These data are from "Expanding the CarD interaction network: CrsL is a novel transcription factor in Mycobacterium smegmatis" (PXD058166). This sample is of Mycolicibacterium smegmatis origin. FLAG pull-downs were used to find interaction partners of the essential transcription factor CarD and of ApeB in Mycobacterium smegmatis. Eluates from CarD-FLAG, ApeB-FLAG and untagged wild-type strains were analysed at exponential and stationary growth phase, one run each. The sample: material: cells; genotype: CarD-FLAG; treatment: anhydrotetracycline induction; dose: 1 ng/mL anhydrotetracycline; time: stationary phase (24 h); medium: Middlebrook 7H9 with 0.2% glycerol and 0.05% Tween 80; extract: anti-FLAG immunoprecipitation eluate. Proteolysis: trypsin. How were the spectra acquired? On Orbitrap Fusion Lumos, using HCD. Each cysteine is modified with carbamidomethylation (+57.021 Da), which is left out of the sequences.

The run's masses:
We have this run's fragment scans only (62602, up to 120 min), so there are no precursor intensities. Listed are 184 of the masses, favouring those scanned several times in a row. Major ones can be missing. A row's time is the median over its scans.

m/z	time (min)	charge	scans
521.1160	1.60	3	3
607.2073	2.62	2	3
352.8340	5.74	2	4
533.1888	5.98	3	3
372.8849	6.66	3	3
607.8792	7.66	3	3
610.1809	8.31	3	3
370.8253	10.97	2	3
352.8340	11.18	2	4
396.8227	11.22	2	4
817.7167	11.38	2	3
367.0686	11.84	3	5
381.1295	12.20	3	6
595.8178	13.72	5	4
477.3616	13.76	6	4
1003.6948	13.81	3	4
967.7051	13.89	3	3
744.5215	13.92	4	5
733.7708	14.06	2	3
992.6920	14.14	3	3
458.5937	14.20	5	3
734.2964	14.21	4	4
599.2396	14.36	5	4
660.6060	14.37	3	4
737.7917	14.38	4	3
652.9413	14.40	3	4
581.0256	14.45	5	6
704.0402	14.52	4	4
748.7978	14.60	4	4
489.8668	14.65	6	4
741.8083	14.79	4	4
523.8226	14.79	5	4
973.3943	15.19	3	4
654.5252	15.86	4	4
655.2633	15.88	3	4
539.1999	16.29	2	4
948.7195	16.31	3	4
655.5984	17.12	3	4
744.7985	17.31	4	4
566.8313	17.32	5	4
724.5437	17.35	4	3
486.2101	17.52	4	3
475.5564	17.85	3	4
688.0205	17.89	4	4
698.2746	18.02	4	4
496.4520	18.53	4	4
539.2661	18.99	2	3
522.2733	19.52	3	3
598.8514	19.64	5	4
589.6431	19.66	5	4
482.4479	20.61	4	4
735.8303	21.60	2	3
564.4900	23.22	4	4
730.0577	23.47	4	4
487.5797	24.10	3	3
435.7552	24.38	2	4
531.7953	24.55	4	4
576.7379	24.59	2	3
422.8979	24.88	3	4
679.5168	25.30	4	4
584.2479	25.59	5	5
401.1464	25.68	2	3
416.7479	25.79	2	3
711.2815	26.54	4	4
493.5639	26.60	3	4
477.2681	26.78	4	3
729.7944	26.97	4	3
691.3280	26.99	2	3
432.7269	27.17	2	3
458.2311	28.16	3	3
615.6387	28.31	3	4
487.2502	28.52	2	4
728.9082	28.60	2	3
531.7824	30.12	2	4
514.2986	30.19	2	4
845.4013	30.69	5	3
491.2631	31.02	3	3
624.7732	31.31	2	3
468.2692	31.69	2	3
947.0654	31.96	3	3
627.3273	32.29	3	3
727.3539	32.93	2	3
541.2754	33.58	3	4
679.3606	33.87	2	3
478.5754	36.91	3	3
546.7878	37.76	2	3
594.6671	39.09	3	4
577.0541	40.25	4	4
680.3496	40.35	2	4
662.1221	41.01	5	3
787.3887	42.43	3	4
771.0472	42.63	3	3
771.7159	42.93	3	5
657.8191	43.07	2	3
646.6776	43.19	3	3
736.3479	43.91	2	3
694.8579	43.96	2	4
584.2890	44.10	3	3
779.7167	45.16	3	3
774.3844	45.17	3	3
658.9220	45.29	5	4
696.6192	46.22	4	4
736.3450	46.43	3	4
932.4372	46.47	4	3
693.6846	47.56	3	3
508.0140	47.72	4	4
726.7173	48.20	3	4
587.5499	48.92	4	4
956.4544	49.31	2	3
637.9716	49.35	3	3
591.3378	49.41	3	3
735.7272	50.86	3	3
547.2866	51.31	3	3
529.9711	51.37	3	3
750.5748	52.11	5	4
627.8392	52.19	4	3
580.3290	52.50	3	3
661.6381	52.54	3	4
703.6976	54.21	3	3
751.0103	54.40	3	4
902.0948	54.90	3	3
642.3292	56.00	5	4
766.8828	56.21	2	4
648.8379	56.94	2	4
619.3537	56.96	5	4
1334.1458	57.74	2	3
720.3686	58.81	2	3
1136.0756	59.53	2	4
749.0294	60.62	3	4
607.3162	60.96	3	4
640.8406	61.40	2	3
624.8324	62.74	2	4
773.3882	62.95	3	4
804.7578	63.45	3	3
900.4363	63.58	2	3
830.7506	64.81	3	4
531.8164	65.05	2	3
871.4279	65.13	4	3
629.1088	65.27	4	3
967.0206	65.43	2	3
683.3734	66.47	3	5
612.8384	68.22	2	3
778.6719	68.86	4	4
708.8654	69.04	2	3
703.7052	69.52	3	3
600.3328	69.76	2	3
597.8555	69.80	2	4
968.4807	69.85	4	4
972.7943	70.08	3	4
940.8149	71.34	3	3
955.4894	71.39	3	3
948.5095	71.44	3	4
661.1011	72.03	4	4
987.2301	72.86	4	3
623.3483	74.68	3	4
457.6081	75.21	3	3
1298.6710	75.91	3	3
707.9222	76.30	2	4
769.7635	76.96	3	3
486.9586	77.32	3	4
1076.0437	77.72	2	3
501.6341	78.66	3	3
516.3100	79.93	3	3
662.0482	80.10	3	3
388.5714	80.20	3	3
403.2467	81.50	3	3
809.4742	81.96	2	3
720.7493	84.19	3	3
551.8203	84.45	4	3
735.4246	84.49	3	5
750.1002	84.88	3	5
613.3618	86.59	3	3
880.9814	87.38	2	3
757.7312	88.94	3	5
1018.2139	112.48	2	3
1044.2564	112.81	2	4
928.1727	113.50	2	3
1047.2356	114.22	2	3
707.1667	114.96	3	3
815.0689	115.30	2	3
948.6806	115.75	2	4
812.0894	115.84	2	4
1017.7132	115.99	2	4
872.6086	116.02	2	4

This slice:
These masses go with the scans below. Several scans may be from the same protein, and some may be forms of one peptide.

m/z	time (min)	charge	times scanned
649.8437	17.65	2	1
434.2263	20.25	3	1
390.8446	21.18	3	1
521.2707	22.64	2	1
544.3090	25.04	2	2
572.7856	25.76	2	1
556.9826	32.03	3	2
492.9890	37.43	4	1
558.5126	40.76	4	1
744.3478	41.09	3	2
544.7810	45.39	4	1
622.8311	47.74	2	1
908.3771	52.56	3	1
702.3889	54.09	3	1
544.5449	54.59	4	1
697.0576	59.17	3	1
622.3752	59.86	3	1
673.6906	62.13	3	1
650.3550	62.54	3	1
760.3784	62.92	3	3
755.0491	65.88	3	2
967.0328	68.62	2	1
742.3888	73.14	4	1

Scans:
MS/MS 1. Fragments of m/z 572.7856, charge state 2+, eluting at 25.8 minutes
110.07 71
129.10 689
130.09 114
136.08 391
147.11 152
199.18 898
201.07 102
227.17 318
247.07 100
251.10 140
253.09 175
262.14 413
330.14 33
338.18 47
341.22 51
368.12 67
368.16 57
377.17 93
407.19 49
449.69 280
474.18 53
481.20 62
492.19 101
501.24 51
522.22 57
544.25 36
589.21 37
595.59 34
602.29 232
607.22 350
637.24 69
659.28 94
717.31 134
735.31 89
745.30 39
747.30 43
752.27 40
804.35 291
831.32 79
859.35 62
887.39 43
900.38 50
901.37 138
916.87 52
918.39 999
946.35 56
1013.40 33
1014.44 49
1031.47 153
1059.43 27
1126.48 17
First choice: ILNSDTYYR - 99%
What each peak is:
136.08 imm(Y)
199.18 a_2
227.17 b_2
338.18 y_2
341.22 b_3
501.24 y_3
602.29 y_4
717.31 y_5
804.35 y_6
900.38 y_7-H2O
901.37 y_7-NH3
918.39 y_7
1014.44 y_8-NH3
1031.47 y_8

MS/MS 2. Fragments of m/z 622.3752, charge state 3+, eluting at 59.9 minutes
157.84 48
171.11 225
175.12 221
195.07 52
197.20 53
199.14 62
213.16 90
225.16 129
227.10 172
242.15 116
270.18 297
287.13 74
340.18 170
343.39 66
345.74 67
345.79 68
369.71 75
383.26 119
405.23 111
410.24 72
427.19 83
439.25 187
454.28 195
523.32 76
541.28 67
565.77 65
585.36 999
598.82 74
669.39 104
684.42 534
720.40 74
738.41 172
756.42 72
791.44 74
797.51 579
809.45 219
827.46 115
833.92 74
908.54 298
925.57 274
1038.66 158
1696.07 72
First choice: VAVIGTGASAIQIVPEIVK - 99%
What each peak is:
171.11 b_2
213.16 int. VI
227.10 int. PE
242.15 int. IQ
270.18 b_3
287.13 int. GTGA
340.18 int. PEI
383.26 b_4
439.25 int. IVPE
454.28 y_8-H2O²⁺
523.32 b_6-H2O
585.36 y_5
669.39 b_8
684.42 y_6
738.41 b_9-H2O
756.42 b_9
797.51 y_7
809.45 b_10-H2O
827.46 b_10
908.54 y_8-NH3
925.57 y_8
1038.66 y_9

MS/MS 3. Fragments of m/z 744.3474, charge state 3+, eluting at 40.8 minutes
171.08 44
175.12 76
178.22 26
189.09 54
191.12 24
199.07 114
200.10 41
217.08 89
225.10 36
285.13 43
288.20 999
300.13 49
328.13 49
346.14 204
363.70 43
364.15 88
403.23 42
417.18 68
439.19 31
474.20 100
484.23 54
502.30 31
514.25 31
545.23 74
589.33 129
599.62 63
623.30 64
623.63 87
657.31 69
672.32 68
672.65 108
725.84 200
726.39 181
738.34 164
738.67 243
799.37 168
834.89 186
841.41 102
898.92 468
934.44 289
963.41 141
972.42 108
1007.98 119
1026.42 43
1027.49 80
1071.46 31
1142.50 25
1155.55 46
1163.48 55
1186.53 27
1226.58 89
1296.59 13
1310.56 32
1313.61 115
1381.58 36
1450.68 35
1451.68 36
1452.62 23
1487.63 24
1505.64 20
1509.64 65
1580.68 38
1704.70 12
First choice: ESFAGAAFHSAQWDHSVDLR - 99%
What each peak is:
175.12 y_1
189.09 a_2
199.07 b_2-H2O
200.10 int. AQ
217.08 b_2
225.10 int. HS
285.13 int. FH
288.20 y_2
346.14 b_3-H2O
363.70 y_6²⁺
364.15 b_3
403.23 y_3
417.18 b_4-H2O
439.19 int. DHSV
474.20 b_5-H2O
502.30 y_4
514.25 y_8²⁺
545.23 b_6-H2O
589.33 y_5
623.30 y_17³⁺
623.63 y_17³⁺ iso1
657.31 y_11²⁺
672.32 y_18³⁺
672.65 y_18³⁺ iso1
725.84 y_12²⁺
726.39 y_6
738.34 prec-H2O³⁺
738.67 prec-NH3³⁺
799.37 y_13²⁺
834.89 y_14²⁺
841.41 y_7
898.92 y_16²⁺
934.44 y_17²⁺
963.41 b_18-H2O²⁺
972.42 b_18²⁺
1007.98 y_18²⁺
1027.49 y_8
1155.55 y_9
1186.53 b_12-H2O
1226.58 y_10
1296.59 y_11-NH3
1313.61 y_11
1450.68 y_12
1451.68 y_12 iso1
1487.63 b_14-H2O
1505.64 b_14

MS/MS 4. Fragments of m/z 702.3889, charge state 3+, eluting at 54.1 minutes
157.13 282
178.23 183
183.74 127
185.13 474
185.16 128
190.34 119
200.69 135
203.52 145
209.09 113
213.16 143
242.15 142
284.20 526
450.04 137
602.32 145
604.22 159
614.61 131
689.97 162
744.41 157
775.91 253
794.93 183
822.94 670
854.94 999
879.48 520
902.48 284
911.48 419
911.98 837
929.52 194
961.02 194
First choice: ALVIGTGFSGLGM(+15.99)AIELQRR - 60%
What each peak is:
157.13 a_2
185.13 b_2
185.16 int. LV-CO
213.16 int. LV
242.15 int. LQ
284.20 b_3
775.91 y_14²⁺
822.94 y_16-CH4SO²⁺
854.94 y_16²⁺
879.48 y_17-CH4SO²⁺
902.48 y_17-H2O²⁺
911.48 y_17²⁺
911.98 y_17²⁺ iso1
961.02 y_18²⁺

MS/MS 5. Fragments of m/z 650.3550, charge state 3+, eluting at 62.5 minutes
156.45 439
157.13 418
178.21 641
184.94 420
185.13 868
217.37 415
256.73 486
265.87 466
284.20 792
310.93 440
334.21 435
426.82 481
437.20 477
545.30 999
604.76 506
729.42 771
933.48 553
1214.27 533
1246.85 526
First choice: ALVIGTGFSGLGM(+15.99)AIELQR - 90%
What each peak is:
157.13 a_2
185.13 b_2
284.20 b_3
545.30 y_4
729.42 y_6
933.48 y_8

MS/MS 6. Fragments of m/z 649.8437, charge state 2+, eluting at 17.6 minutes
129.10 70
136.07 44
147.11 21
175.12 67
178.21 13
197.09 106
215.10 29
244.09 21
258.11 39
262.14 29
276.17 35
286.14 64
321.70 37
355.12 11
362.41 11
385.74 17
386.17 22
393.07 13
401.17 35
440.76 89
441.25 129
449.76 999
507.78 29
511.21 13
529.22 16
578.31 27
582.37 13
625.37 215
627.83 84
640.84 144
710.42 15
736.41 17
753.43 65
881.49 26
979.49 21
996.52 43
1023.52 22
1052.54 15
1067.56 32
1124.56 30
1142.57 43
First choice: (+42.01)-TAADQQPIRTR - 99%
What each peak is:
175.12 y_1
197.09 b_2-H2O
215.10 b_2
244.09 int. DQ
258.11 int. AAD
276.17 y_2
286.14 b_3
321.70 y_5²⁺
385.74 y_6²⁺
386.17 int. AADQ
401.17 b_4
440.76 y_7-H2O²⁺
441.25 y_7-NH3²⁺
449.76 y_7²⁺
511.21 b_5-H2O
529.22 b_5
578.31 y_10²⁺
625.37 y_5-NH3
640.84 prec-H2O²⁺
753.43 y_6-NH3
881.49 y_7-NH3
996.52 y_8-NH3
1023.52 b_9
1067.56 y_9-NH3
1124.56 b_10

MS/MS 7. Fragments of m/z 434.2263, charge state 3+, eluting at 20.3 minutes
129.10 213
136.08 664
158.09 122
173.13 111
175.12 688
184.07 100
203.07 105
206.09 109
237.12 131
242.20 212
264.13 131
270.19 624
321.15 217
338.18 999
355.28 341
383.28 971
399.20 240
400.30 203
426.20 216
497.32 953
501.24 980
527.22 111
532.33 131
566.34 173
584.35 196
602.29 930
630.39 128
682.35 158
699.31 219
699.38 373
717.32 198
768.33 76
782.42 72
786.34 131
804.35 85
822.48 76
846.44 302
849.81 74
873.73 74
Relative to scan 1, the neutral mass is about 156.10 Da heavier. Shared peaks include that scan's y_2, y_3, y_4, y_5 and y_6. Shifted by that mass: scan 1's b_2 to 383.28 (b_3 here), b_3 to 497.32 (b_4 here).
First choice: RILNSDTYYR - 99%
What each peak is:
136.08 imm(Y)
158.09 y_1-NH3
175.12 y_1
203.07 int. SD
242.20 a_2
270.19 b_2
321.15 y_2-NH3
338.18 y_2
355.28 a_3
383.28 b_3
497.32 b_4
501.24 y_3
566.34 b_5-H2O
584.35 b_5
602.29 y_4
682.35 b_6-NH3
699.31 y_5-H2O
699.38 b_6
717.32 y_5
782.42 b_7-H2O
786.34 y_6-H2O
804.35 y_6

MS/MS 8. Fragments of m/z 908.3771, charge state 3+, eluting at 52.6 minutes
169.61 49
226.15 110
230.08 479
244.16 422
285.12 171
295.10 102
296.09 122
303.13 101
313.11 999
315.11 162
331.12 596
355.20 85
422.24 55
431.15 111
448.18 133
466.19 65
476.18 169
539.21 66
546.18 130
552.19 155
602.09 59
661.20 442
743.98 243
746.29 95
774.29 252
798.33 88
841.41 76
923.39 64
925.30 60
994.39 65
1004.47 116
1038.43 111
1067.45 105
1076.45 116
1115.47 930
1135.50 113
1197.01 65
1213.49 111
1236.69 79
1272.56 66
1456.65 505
First choice: DNTYPGCACDIPSHMYSFSFEPK - 90%
What each peak is:
226.15 y_2-H2O
230.08 b_2
244.16 y_2
303.13 a_3
313.11 b_3-H2O
315.11 int. PGC
331.12 b_3
355.20 y_3-H2O
476.18 b_4-H2O
546.18 int. PGCAC
661.20 int. PGCACD
798.33 y_20³⁺
841.41 y_7
1004.47 y_8
1038.43 y_17²⁺
1115.47 y_19²⁺
1135.50 y_9
1197.01 y_20²⁺
1272.56 y_10
1456.65 y_12

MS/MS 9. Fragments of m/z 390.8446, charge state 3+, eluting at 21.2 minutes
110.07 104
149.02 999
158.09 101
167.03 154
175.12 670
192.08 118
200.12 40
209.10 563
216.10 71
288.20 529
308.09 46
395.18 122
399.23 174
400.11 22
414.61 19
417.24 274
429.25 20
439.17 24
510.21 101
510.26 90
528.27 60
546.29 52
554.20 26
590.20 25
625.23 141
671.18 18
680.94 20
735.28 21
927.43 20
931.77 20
First choice: AHWDDEELR - 99%
What each peak is:
110.07 imm(H)
158.09 y_1-NH3
175.12 y_1
200.12 y_3-H2O²⁺
209.10 b_2
288.20 y_2
395.18 b_3
399.23 y_3-H2O
417.24 y_3
439.17 int. HWD
510.21 b_4
528.27 y_4-H2O
546.29 y_4
554.20 int. HWDD
625.23 b_5

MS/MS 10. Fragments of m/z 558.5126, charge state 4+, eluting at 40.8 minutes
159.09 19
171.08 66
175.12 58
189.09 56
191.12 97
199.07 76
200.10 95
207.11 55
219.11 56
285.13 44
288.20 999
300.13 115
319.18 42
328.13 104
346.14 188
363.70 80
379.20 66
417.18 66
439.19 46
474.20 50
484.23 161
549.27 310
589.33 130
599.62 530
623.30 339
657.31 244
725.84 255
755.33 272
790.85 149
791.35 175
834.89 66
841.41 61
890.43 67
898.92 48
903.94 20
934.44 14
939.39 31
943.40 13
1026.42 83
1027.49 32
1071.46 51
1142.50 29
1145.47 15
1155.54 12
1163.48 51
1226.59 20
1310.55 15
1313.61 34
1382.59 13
Same neutral mass as scan 3, in a different charge state and at about the same time. The peaks in common include that scan's y_10, y_11, y_11²⁺, y_12²⁺, y_14²⁺, y_16²⁺, y_17²⁺ and y_17³⁺.
First choice: ESFAGAAFHSAQWDHSVDLR - 99%
What each peak is:
159.09 imm(W)
175.12 y_1
189.09 a_2
191.12 int. FA-CO
199.07 b_2-H2O
200.10 int. AQ
219.11 int. FA
285.13 int. FH
288.20 y_2
346.14 b_3-H2O
363.70 y_6²⁺
417.18 b_4-H2O
439.19 int. DHSV
474.20 b_5-H2O
484.23 y_12³⁺
589.33 y_5
599.62 y_16³⁺
623.30 y_17³⁺
657.31 y_11²⁺
725.84 y_12²⁺
834.89 y_14²⁺
841.41 y_7
898.92 y_16²⁺
934.44 y_17²⁺
1027.49 y_8
1155.54 y_9
1226.59 y_10
1313.61 y_11

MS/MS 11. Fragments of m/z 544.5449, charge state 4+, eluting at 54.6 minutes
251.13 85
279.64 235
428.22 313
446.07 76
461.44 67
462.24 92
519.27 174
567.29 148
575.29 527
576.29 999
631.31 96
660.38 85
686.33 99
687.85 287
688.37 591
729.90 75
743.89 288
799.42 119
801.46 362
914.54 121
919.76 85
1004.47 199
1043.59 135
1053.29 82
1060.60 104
First choice: RGVDFLILEKADEIGGTWR - 99%
What each peak is:
251.13 y_4-H2O²⁺
279.64 y_5-H2O²⁺
428.22 b_4
462.24 y_3
519.27 y_4
575.29 b_5
576.29 y_5
631.31 y_11²⁺
660.38 a_6
687.85 y_12²⁺
688.37 b_6
743.89 b_13²⁺
801.46 b_7
914.54 b_8
1004.47 y_9
1043.59 b_9

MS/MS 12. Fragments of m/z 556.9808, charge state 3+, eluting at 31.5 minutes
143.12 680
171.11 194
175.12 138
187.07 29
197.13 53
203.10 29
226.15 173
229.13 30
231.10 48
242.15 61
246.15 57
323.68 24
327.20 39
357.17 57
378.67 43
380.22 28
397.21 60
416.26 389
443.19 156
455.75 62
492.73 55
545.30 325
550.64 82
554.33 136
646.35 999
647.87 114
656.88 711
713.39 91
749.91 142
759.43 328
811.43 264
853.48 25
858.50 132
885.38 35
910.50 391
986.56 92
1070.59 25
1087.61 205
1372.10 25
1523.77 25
First choice: GIADPKTQVITEGIAR - 99%
What each peak is:
143.12 a_2
171.11 b_2
175.12 y_1
187.07 int. AD
203.10 int. TE-CO
226.15 int. PK
229.13 y_2-NH3
231.10 int. TE
242.15 b_3
246.15 y_2
323.68 y_6²⁺
327.20 int. PKT
357.17 b_4
380.22 y_7²⁺
397.21 b_8-H2O²⁺
416.26 y_4
455.75 b_9²⁺
545.30 y_5
554.33 int. PKTQV
646.35 y_6
647.87 y_12-H2O²⁺
656.88 y_12²⁺
749.91 y_14²⁺
759.43 y_7
811.43 b_8
858.50 y_8
910.50 b_9
986.56 y_9
1087.61 y_10

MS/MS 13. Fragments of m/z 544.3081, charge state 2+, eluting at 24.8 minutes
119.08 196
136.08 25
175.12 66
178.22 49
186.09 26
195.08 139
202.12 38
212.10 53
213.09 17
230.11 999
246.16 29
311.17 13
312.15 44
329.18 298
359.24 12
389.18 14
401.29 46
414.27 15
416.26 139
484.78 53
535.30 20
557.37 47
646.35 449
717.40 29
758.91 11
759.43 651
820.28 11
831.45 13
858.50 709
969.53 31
Compared with scan 12, this peptide measures about 581.32 Da lighter. Recurring here: that scan's y_1, y_2, y_4, y_6, y_7 and y_8. Shifted by that mass: that scan's b_8 to 230.11 (b_2 here), b_9 to 329.18 (b_3 here).
First choice: TQVITEGIAR - 99%
What each peak is:
175.12 y_1
202.12 a_2
212.10 b_2-H2O
213.09 b_2-NH3
230.11 b_2
246.16 y_2
311.17 b_3-H2O
312.15 b_3-NH3
329.18 b_3
359.24 y_3
416.26 y_4
484.78 y_9-H2O²⁺
535.30 prec-H2O²⁺
646.35 y_6
759.43 y_7
858.50 y_8
969.53 y_9-NH3
Apparently also in the isolation window: AGENCGVLLR (2+), giving y_3 401.29, y_5 557.37, y_6 717.40, y_7 831.45

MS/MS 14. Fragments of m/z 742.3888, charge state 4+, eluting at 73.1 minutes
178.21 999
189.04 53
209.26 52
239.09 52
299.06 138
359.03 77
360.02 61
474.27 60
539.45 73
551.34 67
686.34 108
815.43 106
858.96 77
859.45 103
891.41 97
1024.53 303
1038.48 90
First choice: TGQEYIAQFLVSGAGGLHIPQIPDIEGR - 90%
What each peak is:
474.27 y_4
686.34 y_6
815.43 y_16²⁺
858.96 y_17²⁺
859.45 y_17²⁺ iso1
891.41 b_8
1024.53 y_9
1038.48 b_9

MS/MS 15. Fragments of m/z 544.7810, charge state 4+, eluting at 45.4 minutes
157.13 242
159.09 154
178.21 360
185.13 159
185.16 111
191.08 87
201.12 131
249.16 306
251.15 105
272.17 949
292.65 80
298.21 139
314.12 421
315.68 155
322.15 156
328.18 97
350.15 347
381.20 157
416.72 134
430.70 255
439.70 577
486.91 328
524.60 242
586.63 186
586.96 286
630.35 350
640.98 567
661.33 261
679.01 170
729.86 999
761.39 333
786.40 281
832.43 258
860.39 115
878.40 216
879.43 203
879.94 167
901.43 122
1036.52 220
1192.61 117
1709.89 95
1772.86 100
First choice: AAIYWIHEGVGFAMTKEPR - 99%
What each peak is:
157.13 int. AI-CO
159.09 imm(W)
185.13 int. AI
251.15 int. IH
272.17 y_2
315.68 y_5²⁺
322.15 int. YW-CO
350.15 int. YW
381.20 y_6²⁺
416.72 y_7²⁺
486.91 y_13³⁺
524.60 y_14³⁺
586.63 y_15³⁺
586.96 y_15³⁺ iso1
630.35 y_5
640.98 y_16³⁺
661.33 y_12²⁺
729.86 y_13²⁺
761.39 y_6
786.40 y_14²⁺
832.43 y_7
879.94 b_16-NH3²⁺
1036.52 y_9
1192.61 y_11

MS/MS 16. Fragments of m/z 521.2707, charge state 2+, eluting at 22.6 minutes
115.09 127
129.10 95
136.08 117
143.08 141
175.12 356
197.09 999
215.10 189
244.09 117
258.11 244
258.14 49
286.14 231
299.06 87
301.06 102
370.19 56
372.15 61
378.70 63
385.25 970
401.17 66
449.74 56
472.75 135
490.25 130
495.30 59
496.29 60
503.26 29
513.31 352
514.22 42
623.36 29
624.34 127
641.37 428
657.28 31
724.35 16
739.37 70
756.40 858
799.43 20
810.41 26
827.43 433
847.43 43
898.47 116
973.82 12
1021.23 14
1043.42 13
Relative to scan 6, this peptide measures about 257.15 Da lighter. Recurring here: that scan's b_2, b_3, b_4 and y_1. Moved by the same mass, divided by the ion's charge: that scan's y_10²⁺ to 449.74 (y_8²⁺ here).
First choice: (+42.01)-TAADQQPIR - 99%
What each peak is:
115.09 int. AA-CO
143.08 int. AA
175.12 y_1
197.09 b_2-H2O
215.10 b_2
244.09 int. DQ
258.11 int. AAD
258.14 a_3
286.14 b_3
370.19 y_6-NH3²⁺
372.15 int. DQQ
378.70 y_6²⁺
385.25 y_3
401.17 b_4
449.74 y_8²⁺
495.30 y_4-H2O
496.29 y_4-NH3
513.31 y_4
624.34 y_5-NH3
641.37 y_5
657.28 b_6
739.37 y_6-NH3
756.40 y_6
810.41 y_7-NH3
827.43 y_7
898.47 y_8

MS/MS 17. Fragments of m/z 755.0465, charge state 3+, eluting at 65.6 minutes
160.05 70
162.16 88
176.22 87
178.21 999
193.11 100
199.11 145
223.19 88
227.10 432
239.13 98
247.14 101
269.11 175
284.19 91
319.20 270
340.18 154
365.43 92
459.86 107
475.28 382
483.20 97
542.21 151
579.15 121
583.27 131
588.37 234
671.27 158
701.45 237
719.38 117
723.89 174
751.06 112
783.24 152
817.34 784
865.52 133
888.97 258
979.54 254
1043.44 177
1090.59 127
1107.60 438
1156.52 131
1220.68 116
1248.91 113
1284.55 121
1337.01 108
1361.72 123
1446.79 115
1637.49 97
First choice: HMWSFQPEIQDYLLGVTAK - 99%
What each peak is:
199.11 int. PE-CO
227.10 int. PE
269.11 b_2
284.19 int. LLG
319.20 y_3
340.18 int. PEI
475.28 y_5
542.21 b_4
583.27 int. PEIQD
588.37 y_6
671.27 b_5-H2O
701.45 y_7
723.89 y_13²⁺
817.34 b_6
979.54 y_9
1043.44 b_8
1107.60 y_10
1156.52 b_9
1220.68 y_11
1446.79 y_13

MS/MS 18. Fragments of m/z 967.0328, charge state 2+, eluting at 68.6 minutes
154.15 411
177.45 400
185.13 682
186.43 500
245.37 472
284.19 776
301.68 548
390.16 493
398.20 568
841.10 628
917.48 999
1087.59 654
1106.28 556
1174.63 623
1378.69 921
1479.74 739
Against scan 5, the neutral mass is about 15.99 Da lighter. Shared peaks include scan 5's b_2 and b_3. Shifted by that mass: scan 5's y_8 to 917.48.
First choice: ALVIGTGFSGLGMAIELQR - 90%
What each peak is:
185.13 b_2
284.19 b_3
917.48 y_8
1087.59 y_10
1174.63 y_11
1378.69 y_13
1479.74 y_14

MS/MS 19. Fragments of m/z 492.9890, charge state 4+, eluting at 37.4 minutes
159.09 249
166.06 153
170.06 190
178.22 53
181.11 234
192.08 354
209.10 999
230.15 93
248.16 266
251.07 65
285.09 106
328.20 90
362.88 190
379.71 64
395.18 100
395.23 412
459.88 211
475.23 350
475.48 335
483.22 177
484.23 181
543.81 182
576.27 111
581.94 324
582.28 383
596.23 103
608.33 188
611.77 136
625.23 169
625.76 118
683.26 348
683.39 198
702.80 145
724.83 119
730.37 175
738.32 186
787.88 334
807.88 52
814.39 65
Against scan 9, the neutral mass is about 798.41 Da heavier. Shared peaks include scan 9's b_2, b_3 and b_5.
First choice: AHWDDEELRWHVFTK - 99%
What each peak is:
159.09 imm(W)
181.11 a_2
209.10 b_2
230.15 y_2-H2O
248.16 y_2
362.88 y_8³⁺
395.18 b_3
395.23 y_3
475.23 y_14⁴⁺
475.48 y_14⁴⁺ iso1
543.81 y_8²⁺
608.33 y_9²⁺
625.23 b_5
730.37 y_11²⁺
738.32 b_11²⁺
787.88 y_12²⁺

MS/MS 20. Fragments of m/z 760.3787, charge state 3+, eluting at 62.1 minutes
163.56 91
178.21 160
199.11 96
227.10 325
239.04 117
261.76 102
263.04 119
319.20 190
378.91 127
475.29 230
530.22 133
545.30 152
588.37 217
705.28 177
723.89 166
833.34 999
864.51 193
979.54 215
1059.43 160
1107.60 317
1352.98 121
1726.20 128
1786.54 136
Against scan 17, this peptide measures about 16.00 Da heavier. The peaks in common include that scan's y_3, y_5, y_6, y_9, y_10 and y_13²⁺. Shifted by that mass: scan 17's b_6 to 833.34, b_8 to 1059.43.
First choice: HM(+15.99)WSFQPEIQDYLLGVTAK - 98%
What each peak is:
199.11 int. PE-CO
227.10 int. PE
319.20 y_3
475.29 y_5
530.22 b_8²⁺
545.30 y_10-H2O²⁺
588.37 y_6
705.28 b_5
723.89 y_13²⁺
833.34 b_6
864.51 y_8
979.54 y_9
1059.43 b_8
1107.60 y_10

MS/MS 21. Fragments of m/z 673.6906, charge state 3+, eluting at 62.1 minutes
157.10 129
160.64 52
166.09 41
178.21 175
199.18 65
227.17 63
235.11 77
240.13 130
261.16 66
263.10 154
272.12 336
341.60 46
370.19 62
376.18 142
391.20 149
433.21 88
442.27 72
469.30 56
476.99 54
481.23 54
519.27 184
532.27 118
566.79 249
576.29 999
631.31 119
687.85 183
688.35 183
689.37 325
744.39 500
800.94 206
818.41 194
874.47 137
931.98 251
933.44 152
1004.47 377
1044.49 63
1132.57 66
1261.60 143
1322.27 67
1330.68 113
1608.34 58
Against scan 11, this peptide measures about 156.10 Da lighter. The peaks in common include scan 11's y_4, y_5, y_9, y_11²⁺ and y_12²⁺. Moved by the same mass: that scan's b_4 to 272.12 (b_3 here), b_6 to 532.27 (b_5 here).
First choice: GVDFLILEKADEIGGTWR - 99%
What each peak is:
157.10 b_2
199.18 int. LI-CO
227.17 int. LI
235.11 int. DF-CO
261.16 int. FL
263.10 int. DF
272.12 b_3
376.18 int. DFL
442.27 int. LEKA
469.30 int. LILE
519.27 y_4
532.27 b_5
566.79 y_10²⁺
576.29 y_5
631.31 y_11²⁺
687.85 y_12²⁺
688.35 y_12²⁺ iso1
689.37 y_6
744.39 y_13²⁺
800.94 y_14²⁺
818.41 y_7
874.47 y_15²⁺
931.98 y_16²⁺
933.44 y_8
1004.47 y_9
1132.57 y_10
1261.60 y_11
1330.68 b_12

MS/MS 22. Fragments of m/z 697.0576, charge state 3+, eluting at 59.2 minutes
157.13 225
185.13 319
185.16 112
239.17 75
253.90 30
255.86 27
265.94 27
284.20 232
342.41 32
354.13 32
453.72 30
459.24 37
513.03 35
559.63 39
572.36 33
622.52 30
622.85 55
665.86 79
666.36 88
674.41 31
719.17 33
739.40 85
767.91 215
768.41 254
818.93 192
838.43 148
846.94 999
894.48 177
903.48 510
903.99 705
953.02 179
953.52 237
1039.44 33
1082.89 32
First choice: ALVIGTGFSGLGMAIELQRR - 90%
What each peak is:
157.13 a_2
185.13 b_2
284.20 b_3
572.36 y_4
665.86 y_12²⁺
666.36 y_12²⁺ iso1
739.40 y_13²⁺
767.91 y_14²⁺
768.41 y_14²⁺ iso1
838.43 y_16-NH3²⁺
846.94 y_16²⁺
894.48 y_17-H2O²⁺
903.48 b_10
953.02 y_18²⁺
953.52 y_18²⁺ iso1

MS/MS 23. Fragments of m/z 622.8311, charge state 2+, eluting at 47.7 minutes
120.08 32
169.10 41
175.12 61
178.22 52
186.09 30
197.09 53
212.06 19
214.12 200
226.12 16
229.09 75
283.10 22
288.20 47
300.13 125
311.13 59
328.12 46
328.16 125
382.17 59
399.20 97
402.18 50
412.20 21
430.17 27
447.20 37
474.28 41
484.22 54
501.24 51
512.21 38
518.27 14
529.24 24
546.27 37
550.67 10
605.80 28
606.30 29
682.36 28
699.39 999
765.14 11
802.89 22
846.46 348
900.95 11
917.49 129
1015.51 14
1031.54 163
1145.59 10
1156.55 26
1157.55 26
First choice: VNNAFPQWLR - 99%
What each peak is:
120.08 imm(F)
175.12 y_1
186.09 int. NA
197.09 b_2-NH3
214.12 b_2
226.12 int. PQ
229.09 int. NN
288.20 y_2
300.13 int. NNA
311.13 b_3-NH3
328.16 b_3
382.17 b_4-NH3
399.20 b_4
412.20 int. PQW
447.20 int. NNAF
474.28 y_3
518.27 a_5
529.24 b_5-NH3
546.27 b_5
682.36 y_5-NH3
699.39 y_5
846.46 y_6
917.49 y_7
1031.54 y_8
1145.59 y_9

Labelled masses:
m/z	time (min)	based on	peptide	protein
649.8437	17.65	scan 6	(+42.01)-TAADQQPIRTR	Monooxygenase (A0QR91)
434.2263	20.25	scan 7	RILNSDTYYR	Monooxygenase (A0QR91)
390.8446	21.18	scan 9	AHWDDEELR	Monooxygenase (A0QR91)
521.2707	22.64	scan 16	(+42.01)-TAADQQPIR	Monooxygenase (A0QR91)
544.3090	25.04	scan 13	TQVITEGIAR	Monooxygenase (A0QR91)
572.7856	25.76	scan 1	ILNSDTYYR	Monooxygenase (A0QR91)
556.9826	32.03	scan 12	GIADPKTQVITEGIAR	Monooxygenase (A0QR91)
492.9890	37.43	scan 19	AHWDDEELRWHVFTK	Monooxygenase (A0QR91)
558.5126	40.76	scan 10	ESFAGAAFHSAQWDHSVDLR	Monooxygenase (A0QR91)
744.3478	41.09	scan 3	ESFAGAAFHSAQWDHSVDLR	Monooxygenase (A0QR91)
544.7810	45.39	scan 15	AAIYWIHEGVGFAMTKEPR	Monooxygenase (A0QR91)
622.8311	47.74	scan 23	VNNAFPQWLR	Monooxygenase (A0QR91)
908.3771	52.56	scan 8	DNTYPGCACDIPSHMYSFSFEPK	Monooxygenase (A0QR91)
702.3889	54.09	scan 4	ALVIGTGFSGLGM(+15.99)AIELQRR (uncertain)	Monooxygenase (A0QR91), if the peptide is right
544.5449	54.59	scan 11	RGVDFLILEKADEIGGTWR	Monooxygenase (A0QR91)
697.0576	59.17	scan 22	ALVIGTGFSGLGMAIELQRR	Monooxygenase (A0QR91)
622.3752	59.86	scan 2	VAVIGTGASAIQIVPEIVK	Monooxygenase (A0QR91)
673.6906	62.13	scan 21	GVDFLILEKADEIGGTWR	Monooxygenase (A0QR91)
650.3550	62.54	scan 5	ALVIGTGFSGLGM(+15.99)AIELQR	Monooxygenase (A0QR91)
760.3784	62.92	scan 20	HM(+15.99)WSFQPEIQDYLLGVTAK	Monooxygenase (A0QR91)
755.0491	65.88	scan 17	HMWSFQPEIQDYLLGVTAK	Monooxygenase (A0QR91)
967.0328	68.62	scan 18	ALVIGTGFSGLGMAIELQR	Monooxygenase (A0QR91)
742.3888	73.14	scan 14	TGQEYIAQFLVSGAGGLHIPQIPDIEGR	Monooxygenase (A0QR91)

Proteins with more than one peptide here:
- Scans 1, 2, 3, 5, 6, 7, 8, 9, 10, 11, 12, 13, 14, 15, 16, 17, 18, 19, 20, 21, 22 and 23: 19 peptides of Monooxygenase (MSMEG_1030, A0QR91). These scans cover residues 2-73, 78-96, 112-174, 178-196, 215-224, 239-257 and 293-318 of its 499 residues. Scan 4 may belong here too.